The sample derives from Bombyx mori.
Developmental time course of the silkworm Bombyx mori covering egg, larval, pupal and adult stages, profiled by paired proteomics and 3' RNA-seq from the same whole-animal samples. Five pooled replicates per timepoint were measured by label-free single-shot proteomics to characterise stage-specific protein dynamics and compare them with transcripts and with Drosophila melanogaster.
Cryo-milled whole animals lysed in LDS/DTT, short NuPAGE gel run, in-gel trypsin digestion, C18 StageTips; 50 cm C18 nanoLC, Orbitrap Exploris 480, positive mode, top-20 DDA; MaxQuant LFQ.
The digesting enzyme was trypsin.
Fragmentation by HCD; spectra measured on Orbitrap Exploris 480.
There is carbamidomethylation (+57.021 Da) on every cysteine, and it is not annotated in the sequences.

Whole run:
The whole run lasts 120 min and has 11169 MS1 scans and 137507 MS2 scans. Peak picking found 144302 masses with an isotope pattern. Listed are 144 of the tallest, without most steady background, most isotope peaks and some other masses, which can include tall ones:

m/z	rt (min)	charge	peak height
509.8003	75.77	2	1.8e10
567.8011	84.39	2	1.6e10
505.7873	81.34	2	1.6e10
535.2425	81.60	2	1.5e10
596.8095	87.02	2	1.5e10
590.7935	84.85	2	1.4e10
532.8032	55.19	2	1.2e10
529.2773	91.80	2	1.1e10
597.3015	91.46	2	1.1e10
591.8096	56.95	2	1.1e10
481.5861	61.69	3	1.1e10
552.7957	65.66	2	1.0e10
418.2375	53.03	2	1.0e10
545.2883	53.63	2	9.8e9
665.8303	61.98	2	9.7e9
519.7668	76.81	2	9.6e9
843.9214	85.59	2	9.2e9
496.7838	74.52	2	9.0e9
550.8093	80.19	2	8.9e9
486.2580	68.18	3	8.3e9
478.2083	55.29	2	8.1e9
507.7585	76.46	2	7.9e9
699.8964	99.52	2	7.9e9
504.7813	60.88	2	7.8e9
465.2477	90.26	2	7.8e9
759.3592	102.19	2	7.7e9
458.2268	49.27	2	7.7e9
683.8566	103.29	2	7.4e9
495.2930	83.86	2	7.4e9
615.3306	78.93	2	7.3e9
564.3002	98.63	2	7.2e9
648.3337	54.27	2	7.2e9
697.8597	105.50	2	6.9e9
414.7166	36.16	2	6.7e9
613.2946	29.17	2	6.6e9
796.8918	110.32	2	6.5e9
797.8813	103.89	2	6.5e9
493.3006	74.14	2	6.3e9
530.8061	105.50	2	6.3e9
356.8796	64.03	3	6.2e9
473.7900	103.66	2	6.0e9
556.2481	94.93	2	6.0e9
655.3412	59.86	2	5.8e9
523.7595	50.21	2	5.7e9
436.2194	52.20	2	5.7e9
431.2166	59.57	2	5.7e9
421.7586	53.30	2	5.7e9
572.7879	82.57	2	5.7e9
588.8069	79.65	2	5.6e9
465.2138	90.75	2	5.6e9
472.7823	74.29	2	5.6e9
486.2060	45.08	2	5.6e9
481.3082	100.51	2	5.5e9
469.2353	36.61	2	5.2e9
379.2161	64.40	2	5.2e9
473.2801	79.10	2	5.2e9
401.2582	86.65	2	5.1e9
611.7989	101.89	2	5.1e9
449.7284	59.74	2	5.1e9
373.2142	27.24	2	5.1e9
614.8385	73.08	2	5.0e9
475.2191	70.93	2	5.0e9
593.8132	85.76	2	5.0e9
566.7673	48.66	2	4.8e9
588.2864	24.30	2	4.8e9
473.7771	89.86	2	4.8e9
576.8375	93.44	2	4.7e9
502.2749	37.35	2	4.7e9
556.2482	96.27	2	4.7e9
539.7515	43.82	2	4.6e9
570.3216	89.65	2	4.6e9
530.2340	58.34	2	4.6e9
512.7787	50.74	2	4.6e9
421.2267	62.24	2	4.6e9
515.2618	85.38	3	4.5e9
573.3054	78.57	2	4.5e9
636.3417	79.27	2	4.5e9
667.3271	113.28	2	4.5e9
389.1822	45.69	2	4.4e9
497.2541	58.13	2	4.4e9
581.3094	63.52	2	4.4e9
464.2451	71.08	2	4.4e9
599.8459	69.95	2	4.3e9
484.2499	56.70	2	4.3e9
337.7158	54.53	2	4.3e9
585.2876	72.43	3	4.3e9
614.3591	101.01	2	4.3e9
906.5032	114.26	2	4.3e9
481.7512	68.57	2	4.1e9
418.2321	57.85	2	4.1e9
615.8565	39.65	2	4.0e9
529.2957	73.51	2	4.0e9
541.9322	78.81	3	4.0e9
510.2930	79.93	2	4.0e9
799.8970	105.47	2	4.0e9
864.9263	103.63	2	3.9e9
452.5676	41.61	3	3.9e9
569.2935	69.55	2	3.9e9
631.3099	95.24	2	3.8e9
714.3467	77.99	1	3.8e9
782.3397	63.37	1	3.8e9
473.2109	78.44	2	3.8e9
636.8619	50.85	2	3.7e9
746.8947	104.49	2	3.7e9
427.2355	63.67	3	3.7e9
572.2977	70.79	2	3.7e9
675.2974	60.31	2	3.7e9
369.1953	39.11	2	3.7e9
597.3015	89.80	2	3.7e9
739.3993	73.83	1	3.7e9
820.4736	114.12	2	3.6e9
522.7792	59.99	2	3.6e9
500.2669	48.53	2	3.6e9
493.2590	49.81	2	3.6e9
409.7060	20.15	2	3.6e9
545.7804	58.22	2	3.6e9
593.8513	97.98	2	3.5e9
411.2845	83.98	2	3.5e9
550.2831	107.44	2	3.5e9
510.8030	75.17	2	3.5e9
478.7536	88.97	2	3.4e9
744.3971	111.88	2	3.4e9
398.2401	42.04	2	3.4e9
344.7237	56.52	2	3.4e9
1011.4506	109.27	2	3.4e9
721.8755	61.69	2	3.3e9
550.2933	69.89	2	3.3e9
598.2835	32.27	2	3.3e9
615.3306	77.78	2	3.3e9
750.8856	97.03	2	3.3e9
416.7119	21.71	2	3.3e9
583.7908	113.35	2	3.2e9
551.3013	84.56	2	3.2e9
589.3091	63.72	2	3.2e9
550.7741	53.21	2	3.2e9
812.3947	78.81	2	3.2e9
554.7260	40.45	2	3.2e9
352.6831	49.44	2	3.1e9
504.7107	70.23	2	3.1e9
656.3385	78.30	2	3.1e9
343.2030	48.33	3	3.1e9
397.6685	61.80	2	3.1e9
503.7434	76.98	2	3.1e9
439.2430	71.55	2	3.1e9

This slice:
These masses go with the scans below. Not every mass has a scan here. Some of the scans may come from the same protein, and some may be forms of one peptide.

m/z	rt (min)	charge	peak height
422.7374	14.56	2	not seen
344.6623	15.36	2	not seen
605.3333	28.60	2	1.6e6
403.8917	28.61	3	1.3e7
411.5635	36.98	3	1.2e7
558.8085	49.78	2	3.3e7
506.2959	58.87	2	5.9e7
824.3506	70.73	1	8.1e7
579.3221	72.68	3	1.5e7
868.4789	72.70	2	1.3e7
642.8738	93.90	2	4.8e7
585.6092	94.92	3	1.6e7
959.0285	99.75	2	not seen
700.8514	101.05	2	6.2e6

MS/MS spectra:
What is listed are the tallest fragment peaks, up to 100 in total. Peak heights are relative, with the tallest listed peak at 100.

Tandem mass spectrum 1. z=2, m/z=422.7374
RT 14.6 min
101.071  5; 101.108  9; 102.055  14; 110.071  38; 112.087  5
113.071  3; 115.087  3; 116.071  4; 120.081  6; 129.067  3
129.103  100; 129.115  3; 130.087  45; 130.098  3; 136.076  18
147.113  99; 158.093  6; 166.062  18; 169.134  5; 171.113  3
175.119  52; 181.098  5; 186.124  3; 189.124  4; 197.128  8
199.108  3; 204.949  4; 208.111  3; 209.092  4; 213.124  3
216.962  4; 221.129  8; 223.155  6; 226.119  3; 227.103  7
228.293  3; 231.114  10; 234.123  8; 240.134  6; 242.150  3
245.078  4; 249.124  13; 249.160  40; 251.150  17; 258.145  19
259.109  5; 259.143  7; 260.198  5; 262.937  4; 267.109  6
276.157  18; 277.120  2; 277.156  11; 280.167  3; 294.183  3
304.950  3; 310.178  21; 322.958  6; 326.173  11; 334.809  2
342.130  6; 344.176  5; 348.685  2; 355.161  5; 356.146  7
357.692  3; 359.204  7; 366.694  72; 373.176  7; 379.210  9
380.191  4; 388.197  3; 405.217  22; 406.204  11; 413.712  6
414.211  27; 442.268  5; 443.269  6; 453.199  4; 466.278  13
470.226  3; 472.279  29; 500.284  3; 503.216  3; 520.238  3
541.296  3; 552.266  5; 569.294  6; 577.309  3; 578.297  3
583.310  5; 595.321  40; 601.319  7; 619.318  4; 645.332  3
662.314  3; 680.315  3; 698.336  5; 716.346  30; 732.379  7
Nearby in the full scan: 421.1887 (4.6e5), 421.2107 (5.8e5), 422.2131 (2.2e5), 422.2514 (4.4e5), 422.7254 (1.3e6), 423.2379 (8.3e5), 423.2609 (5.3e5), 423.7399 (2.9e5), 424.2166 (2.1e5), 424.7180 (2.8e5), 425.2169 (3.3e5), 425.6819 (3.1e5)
Explained peaks: nothing assigned
Candidate: not identified

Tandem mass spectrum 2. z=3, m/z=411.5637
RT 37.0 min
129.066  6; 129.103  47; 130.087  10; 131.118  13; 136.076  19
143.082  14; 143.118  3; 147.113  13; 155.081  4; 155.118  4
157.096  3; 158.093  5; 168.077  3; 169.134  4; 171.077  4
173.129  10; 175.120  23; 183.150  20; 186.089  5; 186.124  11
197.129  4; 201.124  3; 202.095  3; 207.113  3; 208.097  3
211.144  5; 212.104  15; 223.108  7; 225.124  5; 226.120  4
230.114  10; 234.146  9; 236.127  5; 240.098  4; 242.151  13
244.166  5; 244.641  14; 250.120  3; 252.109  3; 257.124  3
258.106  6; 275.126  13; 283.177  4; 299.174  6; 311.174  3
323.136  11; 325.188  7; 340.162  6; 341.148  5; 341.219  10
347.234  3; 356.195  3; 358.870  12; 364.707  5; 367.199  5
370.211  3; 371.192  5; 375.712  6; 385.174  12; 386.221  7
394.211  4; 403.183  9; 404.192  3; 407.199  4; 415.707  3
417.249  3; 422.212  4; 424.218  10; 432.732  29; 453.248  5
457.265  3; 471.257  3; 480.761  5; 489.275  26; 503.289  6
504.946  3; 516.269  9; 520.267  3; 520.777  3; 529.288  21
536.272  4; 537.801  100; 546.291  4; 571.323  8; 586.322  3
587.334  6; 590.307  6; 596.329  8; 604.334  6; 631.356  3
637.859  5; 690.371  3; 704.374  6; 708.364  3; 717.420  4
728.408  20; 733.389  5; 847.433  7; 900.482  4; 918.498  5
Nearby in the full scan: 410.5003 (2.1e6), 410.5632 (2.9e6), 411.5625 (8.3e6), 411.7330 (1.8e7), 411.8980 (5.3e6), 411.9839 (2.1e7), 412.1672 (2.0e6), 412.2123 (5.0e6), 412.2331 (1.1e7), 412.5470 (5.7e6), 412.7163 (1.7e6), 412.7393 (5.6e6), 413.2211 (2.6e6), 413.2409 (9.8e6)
Explained peaks:
147.113 y1 +K
234.146 y2 +S
347.234 y3 +I
604.334 y5 +EQ
717.420 y6 +L
275.126 b2 +HH
403.183 b3 +Q
202.095 b3++
516.269 b4 +I
129.103 y1-H2O
130.087 y1-NH3
586.322 y5-H2O
385.174 b3-H2O
250.120 b4-NH3++
371.192 b6-NH3++
Candidate: HHQILEQISK (very likely, 90%)
From: Enoyl reductase (ER) domain-containing protein (A0A8R2C6D9)

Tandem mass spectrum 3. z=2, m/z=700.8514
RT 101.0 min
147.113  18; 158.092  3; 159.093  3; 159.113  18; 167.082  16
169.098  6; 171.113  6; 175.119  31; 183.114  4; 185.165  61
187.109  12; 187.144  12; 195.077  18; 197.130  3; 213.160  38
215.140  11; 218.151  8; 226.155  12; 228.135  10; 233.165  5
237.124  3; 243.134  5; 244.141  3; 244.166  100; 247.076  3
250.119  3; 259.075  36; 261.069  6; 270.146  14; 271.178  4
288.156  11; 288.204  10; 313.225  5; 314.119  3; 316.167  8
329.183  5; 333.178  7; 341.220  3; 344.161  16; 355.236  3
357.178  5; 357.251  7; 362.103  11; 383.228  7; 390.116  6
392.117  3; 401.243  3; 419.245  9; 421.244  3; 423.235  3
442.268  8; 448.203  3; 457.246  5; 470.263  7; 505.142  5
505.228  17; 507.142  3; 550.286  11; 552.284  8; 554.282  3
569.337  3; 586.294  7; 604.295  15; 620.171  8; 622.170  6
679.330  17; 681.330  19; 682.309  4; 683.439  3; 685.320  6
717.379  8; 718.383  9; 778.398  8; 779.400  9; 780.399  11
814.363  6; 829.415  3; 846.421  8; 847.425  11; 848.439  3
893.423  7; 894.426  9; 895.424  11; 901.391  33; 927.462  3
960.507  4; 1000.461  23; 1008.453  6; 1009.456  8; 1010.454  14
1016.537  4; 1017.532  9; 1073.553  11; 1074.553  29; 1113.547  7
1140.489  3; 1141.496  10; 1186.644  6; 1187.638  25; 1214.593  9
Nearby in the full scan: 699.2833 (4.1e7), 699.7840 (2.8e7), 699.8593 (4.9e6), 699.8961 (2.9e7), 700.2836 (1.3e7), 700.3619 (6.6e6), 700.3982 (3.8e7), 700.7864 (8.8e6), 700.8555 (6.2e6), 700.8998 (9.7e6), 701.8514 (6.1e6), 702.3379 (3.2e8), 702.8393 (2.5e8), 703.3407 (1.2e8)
Explained peaks:
175.119 y1 +R
423.235 y3 +FT
554.282 y4 +M
685.320 y5 +M
814.363 y6 +E
901.391 y7 +S
1000.461 y8 +V
1113.547 y9 +L
1214.593 y10 +T
187.109 b2 +SV
288.156 b3 +T
401.243 b4 +L
847.425 b8
158.092 y1-NH3
169.098 b2-H2O
270.146 b3-H2O
383.228 b4-H2O
569.337 b6-H2O
829.415 b8-H2O
159.113 a2
Candidate: SVTLVSEMMFTR (near certain, 99%)
From: Enoyl reductase (ER) domain-containing protein (A0A8R2C6D9)
Probable co-eluting peptide: LVLGGLEIVGDDAK/2 at m/z 699.89, with y1 147.113, b2 213.160, y2 218.151, y3 333.178, y4 448.203, y5 505.228, y6 604.295, y7 717.379, y8 846.421, y11 1073.553

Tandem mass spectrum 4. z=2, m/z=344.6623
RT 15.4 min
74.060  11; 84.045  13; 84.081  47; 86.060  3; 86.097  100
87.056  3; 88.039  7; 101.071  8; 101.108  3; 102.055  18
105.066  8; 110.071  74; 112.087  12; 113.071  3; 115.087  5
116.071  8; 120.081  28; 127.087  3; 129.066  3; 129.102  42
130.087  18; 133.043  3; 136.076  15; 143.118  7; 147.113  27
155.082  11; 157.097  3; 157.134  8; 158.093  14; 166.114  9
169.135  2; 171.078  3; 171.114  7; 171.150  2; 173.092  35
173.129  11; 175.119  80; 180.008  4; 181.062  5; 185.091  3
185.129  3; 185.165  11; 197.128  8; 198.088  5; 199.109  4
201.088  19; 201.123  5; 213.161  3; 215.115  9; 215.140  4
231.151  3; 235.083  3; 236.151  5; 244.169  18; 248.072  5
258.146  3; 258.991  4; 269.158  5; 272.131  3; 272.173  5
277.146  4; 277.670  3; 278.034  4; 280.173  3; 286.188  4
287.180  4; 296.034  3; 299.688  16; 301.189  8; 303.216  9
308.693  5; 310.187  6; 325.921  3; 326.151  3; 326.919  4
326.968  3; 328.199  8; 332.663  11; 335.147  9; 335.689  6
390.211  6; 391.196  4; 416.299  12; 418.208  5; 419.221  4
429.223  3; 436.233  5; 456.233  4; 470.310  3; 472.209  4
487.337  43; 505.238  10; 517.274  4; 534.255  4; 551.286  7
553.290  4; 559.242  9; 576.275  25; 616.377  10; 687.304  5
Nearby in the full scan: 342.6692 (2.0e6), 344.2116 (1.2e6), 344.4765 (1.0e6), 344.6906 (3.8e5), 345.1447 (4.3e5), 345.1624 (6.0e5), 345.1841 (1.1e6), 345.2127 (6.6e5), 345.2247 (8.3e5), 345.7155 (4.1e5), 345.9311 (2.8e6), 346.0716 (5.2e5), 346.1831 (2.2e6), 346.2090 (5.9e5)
Explained peaks: nothing assigned
Candidate: no confident match

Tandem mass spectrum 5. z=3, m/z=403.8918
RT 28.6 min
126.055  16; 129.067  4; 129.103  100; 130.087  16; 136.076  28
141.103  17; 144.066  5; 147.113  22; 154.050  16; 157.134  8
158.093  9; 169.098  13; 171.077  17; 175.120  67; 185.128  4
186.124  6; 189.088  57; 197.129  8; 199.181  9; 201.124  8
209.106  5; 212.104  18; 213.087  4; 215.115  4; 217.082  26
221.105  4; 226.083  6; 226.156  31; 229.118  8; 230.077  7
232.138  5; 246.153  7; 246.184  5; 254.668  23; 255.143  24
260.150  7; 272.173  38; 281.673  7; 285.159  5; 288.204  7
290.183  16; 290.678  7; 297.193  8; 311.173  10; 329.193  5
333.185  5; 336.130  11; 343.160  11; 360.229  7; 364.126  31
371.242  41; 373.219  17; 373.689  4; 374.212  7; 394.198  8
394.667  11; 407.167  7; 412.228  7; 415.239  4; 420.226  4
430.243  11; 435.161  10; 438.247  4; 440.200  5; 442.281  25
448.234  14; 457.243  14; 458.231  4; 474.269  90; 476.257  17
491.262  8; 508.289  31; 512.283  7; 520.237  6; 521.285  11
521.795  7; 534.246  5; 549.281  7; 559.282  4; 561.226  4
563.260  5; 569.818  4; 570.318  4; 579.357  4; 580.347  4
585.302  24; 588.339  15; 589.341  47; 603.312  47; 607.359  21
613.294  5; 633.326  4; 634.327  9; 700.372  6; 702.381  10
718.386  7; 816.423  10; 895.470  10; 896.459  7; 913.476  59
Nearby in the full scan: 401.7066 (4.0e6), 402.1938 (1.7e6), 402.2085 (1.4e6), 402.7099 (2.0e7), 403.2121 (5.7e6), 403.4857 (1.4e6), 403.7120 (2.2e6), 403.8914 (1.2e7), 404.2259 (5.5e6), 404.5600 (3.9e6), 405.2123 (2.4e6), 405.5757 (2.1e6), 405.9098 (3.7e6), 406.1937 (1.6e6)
Explained peaks:
175.120 y1 +R
272.173 y2 +P
373.219 y3 +T
474.269 y4 +T
603.312 y5 +E
702.381 y6 +V
816.423 y7 +N
913.476 y8 +P
457.243 y8++
521.285 y9++ +K
569.818 y10++ +P
169.098 b2 +AP
297.193 b3 +K
508.289 b5 +PN
607.359 b6 +V
158.093 y1-NH3
255.143 y2-NH3
585.302 y5-H2O
895.470 y8-H2O
896.459 y8-NH3
448.234 y8-H2O++
512.283 y9-H2O++
491.262 b5-NH3
718.386 b7-H2O
141.103 a2
201.124 VE-CO internal
212.104 PN internal
226.156 PK internal
229.118 VE internal
311.173 PNV internal
343.160 NVE internal
570.318 y10++ isotope
Candidate: APKPNVETTPR (near certain, 99%)
From: Enoyl reductase (ER) domain-containing protein (A0A8R2C6D9)

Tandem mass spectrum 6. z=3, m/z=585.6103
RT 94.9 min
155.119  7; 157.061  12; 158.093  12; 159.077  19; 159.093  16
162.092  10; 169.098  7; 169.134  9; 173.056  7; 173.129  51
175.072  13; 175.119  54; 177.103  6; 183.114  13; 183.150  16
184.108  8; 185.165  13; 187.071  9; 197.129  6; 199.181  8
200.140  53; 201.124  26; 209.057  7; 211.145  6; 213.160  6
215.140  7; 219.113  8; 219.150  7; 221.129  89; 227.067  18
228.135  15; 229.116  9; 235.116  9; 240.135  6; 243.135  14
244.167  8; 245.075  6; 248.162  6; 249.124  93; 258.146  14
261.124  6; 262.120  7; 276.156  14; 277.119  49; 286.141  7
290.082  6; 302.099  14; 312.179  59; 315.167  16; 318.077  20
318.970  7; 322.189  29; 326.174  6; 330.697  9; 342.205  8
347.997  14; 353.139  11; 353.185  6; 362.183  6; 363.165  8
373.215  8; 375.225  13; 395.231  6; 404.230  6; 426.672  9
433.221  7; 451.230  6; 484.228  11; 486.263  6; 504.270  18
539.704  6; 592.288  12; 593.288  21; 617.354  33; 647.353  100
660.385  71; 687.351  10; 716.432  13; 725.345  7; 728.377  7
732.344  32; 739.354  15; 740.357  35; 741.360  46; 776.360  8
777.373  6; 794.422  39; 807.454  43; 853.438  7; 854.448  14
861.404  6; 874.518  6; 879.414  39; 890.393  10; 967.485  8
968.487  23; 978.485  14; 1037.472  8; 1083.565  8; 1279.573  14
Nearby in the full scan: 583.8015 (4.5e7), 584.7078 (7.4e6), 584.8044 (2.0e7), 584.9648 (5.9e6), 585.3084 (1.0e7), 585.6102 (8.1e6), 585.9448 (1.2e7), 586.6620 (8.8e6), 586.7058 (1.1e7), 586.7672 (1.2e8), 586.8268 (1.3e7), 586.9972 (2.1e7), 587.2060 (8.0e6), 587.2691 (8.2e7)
Explained peaks:
175.119 y1 +R
312.179 y2 +H
484.228 y4 +GD
732.344 y6 +FT
879.414 y7 +F
978.485 y8 +V
1279.573 y11 +GDE
249.124 b2 +TF
363.165 b3 +N
158.093 y1-NH3
861.404 y7-H2O
221.129 a2
286.141 IGD internal
302.099 GDE internal
Candidate: TFNIGDEVFFTGDHR (near certain, 99%)
From: Enoyl reductase (ER) domain-containing protein (A0A8R2C6D9)

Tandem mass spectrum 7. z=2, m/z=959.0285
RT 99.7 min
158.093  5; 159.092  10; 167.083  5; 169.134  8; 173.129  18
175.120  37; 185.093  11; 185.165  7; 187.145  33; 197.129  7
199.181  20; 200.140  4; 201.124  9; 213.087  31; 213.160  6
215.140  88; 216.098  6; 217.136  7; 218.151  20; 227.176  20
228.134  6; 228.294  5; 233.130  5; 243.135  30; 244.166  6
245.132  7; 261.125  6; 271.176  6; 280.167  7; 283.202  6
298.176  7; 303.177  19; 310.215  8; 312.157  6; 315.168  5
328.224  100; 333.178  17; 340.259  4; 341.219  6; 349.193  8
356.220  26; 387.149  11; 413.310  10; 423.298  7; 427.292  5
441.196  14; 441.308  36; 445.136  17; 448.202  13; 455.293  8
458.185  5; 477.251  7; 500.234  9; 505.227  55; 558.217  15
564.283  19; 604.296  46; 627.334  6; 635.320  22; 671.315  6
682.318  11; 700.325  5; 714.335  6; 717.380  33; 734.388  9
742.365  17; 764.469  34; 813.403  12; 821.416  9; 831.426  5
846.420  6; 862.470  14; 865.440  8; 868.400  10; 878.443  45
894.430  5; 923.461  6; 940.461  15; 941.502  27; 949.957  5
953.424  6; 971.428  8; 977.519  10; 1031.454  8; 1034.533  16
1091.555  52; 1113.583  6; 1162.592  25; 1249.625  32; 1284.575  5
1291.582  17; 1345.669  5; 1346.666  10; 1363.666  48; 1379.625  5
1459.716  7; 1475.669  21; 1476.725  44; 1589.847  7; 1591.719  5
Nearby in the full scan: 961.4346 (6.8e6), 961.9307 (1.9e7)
Explained peaks:
218.151 y2 +AK
349.193 y3 +M
477.251 y4 +Q
564.283 y5 +S
635.320 y6 +A
734.388 y7 +V
821.416 y8 +S
878.443 y9 +G
977.519 y10 +V
1034.533 y11 +G
1091.555 y12 +G
1162.592 y13 +A
1249.625 y14 +S
1363.666 y15 +N
1589.847 y17 +II
215.140 b2 +TL
328.224 b3 +L
441.308 b4 +I
200.140 y2-H2O
201.124 y2-NH3
1345.669 y15-H2O
1459.716 y16-NH3
197.129 b2-H2O
310.215 b3-H2O
423.298 b4-H2O
187.145 a2
413.310 a4
199.181 LL-CO internal
216.098 SQ internal
227.176 LL internal
228.134 IN internal
315.168 INS internal
340.259 LLI internal
341.219 IIN internal
Candidate: TLLIINSAGGVGSVASQMAK (near certain, 99%)
From: Enoyl reductase (ER) domain-containing protein (A0A8R2C6D9)

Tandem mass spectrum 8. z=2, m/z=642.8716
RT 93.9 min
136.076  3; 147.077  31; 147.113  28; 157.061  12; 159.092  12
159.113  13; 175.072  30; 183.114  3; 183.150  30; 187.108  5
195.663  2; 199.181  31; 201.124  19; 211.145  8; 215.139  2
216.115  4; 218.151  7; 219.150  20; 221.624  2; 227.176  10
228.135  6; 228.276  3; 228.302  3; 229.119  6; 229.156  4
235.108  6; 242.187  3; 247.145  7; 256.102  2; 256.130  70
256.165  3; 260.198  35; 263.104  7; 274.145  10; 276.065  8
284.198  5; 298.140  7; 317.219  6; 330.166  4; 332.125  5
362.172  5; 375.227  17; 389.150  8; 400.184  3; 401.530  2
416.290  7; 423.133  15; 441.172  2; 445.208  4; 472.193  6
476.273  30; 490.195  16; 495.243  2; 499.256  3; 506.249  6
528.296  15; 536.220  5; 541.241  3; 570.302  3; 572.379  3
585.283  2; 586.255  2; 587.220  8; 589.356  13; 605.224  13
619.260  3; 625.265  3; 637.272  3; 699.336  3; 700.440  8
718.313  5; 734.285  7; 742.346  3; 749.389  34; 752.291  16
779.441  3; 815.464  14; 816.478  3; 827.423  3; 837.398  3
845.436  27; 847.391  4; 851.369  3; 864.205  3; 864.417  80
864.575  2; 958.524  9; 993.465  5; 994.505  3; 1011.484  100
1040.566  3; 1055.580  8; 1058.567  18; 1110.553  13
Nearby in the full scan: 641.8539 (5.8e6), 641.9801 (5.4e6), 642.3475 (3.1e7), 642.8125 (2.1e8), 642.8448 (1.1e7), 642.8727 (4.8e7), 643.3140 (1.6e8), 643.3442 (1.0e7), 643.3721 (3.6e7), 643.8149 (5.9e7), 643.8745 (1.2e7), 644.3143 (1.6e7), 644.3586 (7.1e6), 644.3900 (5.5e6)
Explained peaks:
147.113 y1 +K
218.151 y2 +A
317.219 y3 +V
416.290 y4 +V
572.379 y6 +GV
700.440 y8 +GA
815.464 y9 +D
1058.567 y11 +GW
227.176 b2 +IL
284.198 b3 +G
201.124 y2-NH3
199.181 a2
159.092 W immonium
Candidate: ILGWDGAGVVVAK (near certain, 99%)
From: Enoyl reductase (ER) domain-containing protein (A0A8R2C6D9)
Probable co-eluting peptide: SSVFDCLTDIK/2 at m/z 642.81, with b2 175.072, y2 260.198, y3 375.227, y4 476.273, y5 589.356, y6 749.389, y7 864.417, y8 1011.484, y9 1110.553

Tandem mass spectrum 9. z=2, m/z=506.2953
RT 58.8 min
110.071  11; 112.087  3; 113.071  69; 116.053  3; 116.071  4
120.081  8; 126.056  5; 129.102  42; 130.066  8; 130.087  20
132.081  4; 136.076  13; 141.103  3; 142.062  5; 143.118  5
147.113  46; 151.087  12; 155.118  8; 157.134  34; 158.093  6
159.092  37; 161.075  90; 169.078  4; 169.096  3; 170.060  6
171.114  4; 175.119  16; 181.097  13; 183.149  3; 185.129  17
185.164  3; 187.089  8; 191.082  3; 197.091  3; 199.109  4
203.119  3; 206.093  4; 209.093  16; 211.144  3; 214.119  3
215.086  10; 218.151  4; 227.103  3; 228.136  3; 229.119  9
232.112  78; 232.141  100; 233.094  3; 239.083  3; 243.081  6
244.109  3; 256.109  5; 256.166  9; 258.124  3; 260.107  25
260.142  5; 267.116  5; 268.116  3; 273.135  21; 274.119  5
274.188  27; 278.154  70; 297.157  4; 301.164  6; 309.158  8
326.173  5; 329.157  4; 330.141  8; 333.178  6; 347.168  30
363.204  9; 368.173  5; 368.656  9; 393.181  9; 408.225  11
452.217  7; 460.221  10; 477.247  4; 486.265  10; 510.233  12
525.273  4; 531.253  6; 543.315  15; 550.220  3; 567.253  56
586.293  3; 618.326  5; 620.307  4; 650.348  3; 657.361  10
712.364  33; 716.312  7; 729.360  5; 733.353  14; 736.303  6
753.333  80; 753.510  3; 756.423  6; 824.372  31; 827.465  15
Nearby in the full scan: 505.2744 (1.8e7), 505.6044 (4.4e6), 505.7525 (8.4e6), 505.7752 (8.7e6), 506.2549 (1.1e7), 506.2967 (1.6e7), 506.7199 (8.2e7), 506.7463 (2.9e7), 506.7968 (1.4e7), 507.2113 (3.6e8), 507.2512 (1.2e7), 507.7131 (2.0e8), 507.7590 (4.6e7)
Explained peaks:
147.113 y1 +K
218.151 y2 +A
333.178 y3 +D
543.315 y5 +PI
657.361 y6 +N
756.423 y7 +V
827.465 y8 +A
185.129 b2 +AI
256.166 b3 +A
129.102 y1-H2O
130.087 y1-NH3
157.134 a2
Candidate: AIAVNPIDAK (very likely, 90%)
From: Enoyl reductase (ER) domain-containing protein (A0A8R2C6D9)

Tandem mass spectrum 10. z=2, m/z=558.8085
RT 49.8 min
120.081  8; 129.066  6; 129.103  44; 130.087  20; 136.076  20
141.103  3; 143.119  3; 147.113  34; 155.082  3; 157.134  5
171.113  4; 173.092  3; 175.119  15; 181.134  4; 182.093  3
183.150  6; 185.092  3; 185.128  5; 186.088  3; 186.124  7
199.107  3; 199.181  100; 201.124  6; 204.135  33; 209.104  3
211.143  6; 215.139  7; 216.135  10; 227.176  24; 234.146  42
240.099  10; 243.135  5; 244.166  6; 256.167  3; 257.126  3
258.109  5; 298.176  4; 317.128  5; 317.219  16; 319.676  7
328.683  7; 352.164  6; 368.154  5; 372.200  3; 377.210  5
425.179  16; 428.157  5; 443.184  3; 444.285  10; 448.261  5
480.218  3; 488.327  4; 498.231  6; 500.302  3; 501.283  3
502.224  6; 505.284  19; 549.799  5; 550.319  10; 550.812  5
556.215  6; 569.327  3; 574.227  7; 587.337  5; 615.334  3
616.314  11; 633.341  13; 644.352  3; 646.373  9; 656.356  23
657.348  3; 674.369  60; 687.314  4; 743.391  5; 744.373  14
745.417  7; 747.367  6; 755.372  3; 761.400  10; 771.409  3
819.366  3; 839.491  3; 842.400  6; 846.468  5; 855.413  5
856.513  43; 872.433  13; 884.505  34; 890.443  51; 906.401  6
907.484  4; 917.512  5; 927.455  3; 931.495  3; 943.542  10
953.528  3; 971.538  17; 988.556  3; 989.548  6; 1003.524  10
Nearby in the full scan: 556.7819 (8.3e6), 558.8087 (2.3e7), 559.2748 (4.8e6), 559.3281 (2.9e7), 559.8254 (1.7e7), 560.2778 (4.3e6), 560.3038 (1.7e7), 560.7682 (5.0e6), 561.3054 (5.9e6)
Explained peaks:
147.113 y1 +K
204.135 y2 +G
317.219 y3 +I
448.261 y4 +M
505.284 y5 +G
633.341 y6 +Q
761.400 y7 +Q
890.443 y8 +E
1003.524 y9 +I
227.176 b2 +LI
129.103 y1-H2O
130.087 y1-NH3
186.124 y2-H2O
616.314 y6-NH3
744.373 y7-NH3
872.433 y8-H2O
199.181 a2
549.799 p-H2O++
317.128 QGM internal
Candidate: LIEQQGMIGK (near certain, 99%)
From: Enoyl reductase (ER) domain-containing protein (A0A8R2C6D9)
Probable co-eluting peptide: RVLMSSPLSK/2 at m/z 559.33, with y2 234.146, y4 444.285, b4 500.302, b5 587.337, b6 674.369, b8 884.505, b9 971.538

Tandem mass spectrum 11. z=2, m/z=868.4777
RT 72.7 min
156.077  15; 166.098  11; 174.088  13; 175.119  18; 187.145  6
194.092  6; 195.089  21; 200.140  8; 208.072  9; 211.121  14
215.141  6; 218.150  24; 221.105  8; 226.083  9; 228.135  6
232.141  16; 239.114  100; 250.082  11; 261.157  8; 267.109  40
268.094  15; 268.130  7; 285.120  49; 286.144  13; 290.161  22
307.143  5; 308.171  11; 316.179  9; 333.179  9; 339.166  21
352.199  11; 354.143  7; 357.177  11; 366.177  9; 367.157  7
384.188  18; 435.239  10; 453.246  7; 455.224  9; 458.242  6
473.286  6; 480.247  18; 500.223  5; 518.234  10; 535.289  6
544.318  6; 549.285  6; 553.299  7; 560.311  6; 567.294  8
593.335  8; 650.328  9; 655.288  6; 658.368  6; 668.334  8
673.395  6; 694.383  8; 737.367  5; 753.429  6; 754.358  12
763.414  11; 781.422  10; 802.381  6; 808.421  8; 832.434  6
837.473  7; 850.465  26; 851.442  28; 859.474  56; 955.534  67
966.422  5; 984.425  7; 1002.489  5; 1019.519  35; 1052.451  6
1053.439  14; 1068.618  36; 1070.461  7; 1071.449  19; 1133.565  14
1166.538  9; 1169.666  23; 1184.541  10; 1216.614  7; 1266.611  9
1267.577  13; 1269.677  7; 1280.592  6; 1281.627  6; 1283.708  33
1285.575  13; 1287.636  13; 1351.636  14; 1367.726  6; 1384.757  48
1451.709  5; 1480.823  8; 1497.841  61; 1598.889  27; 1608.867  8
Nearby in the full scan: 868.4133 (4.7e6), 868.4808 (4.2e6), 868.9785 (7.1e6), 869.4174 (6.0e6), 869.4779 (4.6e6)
Explained peaks:
175.119 y1 +R
473.286 y4 +ANL
544.318 y5 +A
658.368 y6 +N
955.534 y9 +SPI
1068.618 y10 +L
1169.666 y11 +T
1283.708 y12 +N
1384.757 y13 +T
1497.841 y14 +L
1598.889 y15 +T
239.114 b2 +HT
352.199 b3 +L
453.246 b4 +T
567.294 b5 +N
668.334 b6 +T
781.422 b7 +L
1367.726 y13-NH3
1480.823 y14-NH3
221.105 b2-H2O
435.239 b4-H2O
650.328 b6-H2O
763.414 b7-H2O
211.121 a2
753.429 a7
859.474 p-H2O++
187.145 TL-CO internal
200.140 IN-CO internal
215.141 TL internal
228.135 IN internal
Candidate: HTLTNTLSPINAANLR (near certain, 99%)
From: Enoyl reductase (ER) domain-containing protein (A0A8R2C6D9)

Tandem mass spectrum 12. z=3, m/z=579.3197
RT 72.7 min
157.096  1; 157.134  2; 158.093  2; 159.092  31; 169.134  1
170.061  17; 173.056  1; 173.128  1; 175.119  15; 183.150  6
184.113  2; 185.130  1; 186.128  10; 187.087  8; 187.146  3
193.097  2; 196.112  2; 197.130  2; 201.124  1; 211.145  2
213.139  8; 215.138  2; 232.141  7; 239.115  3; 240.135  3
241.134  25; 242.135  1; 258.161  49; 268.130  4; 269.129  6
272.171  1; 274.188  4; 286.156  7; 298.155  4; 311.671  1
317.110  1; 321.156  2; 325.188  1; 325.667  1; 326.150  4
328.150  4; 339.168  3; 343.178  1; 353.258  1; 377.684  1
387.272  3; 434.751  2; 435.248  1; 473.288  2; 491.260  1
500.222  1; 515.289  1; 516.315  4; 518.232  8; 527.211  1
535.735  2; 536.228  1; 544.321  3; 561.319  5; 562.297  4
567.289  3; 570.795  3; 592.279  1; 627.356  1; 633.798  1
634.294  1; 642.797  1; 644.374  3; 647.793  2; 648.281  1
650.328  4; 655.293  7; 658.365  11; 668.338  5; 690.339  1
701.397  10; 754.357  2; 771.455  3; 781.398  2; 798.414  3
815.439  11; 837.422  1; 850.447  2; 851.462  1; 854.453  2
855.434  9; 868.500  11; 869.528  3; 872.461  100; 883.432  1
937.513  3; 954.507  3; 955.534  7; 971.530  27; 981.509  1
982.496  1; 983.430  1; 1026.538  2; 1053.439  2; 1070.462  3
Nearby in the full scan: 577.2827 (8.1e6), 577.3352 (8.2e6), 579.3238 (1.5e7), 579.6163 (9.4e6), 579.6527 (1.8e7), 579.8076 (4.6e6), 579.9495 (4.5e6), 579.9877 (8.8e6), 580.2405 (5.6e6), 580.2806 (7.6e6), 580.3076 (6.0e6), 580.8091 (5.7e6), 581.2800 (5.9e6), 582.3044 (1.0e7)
The same neutral mass as scan 11, in a different charge state and at about the same time. Recurring here: that scan's b2, b5, b6, y1, y4, y5, y6 and y9.
Explained peaks:
175.119 y1 +R
473.288 y4 +ANL
544.321 y5 +A
658.365 y6 +N
771.455 y7 +I
868.500 y8 +P
434.751 y8++
955.534 y9 +S
239.115 b2 +HT
567.289 b5 +LTN
668.338 b6 +T
158.093 y1-NH3
650.328 b6-H2O
325.667 b6-H2O++
850.447 b8-H2O
Candidate: HTLTNTLSPINAANLR (very likely, 90%)
From: Enoyl reductase (ER) domain-containing protein (A0A8R2C6D9)

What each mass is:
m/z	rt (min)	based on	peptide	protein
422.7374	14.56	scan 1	unassigned	-
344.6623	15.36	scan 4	unassigned	-
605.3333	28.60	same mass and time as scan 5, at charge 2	APKPNVETTPR	Enoyl reductase (ER) domain-containing protein (A0A8R2C6D9)
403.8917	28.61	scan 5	APKPNVETTPR	Enoyl reductase (ER) domain-containing protein (A0A8R2C6D9)
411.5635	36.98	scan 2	HHQILEQISK	Enoyl reductase (ER) domain-containing protein (A0A8R2C6D9)
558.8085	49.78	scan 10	LIEQQGMIGK	Enoyl reductase (ER) domain-containing protein (A0A8R2C6D9)
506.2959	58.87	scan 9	AIAVNPIDAK	Enoyl reductase (ER) domain-containing protein (A0A8R2C6D9)
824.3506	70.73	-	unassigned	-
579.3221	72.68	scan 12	HTLTNTLSPINAANLR	Enoyl reductase (ER) domain-containing protein (A0A8R2C6D9)
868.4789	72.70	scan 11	HTLTNTLSPINAANLR	Enoyl reductase (ER) domain-containing protein (A0A8R2C6D9)
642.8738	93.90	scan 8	ILGWDGAGVVVAK	Enoyl reductase (ER) domain-containing protein (A0A8R2C6D9)
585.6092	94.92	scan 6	TFNIGDEVFFTGDHR	Enoyl reductase (ER) domain-containing protein (A0A8R2C6D9)
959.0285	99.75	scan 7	TLLIINSAGGVGSVASQMAK	Enoyl reductase (ER) domain-containing protein (A0A8R2C6D9)
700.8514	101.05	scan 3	SVTLVSEMMFTR	Enoyl reductase (ER) domain-containing protein (A0A8R2C6D9)

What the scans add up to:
- Scans 2, 3, 5, 6, 7, 8, 9, 10, 11 and 12: 9 peptides of Enoyl reductase (ER) domain-containing protein (A0A8R2C6D9). These scans cover residues 75-84, 87-110, 116-130, 186-205, 297-308, 319-328, 337-352 and 357-366 of its 372 residues.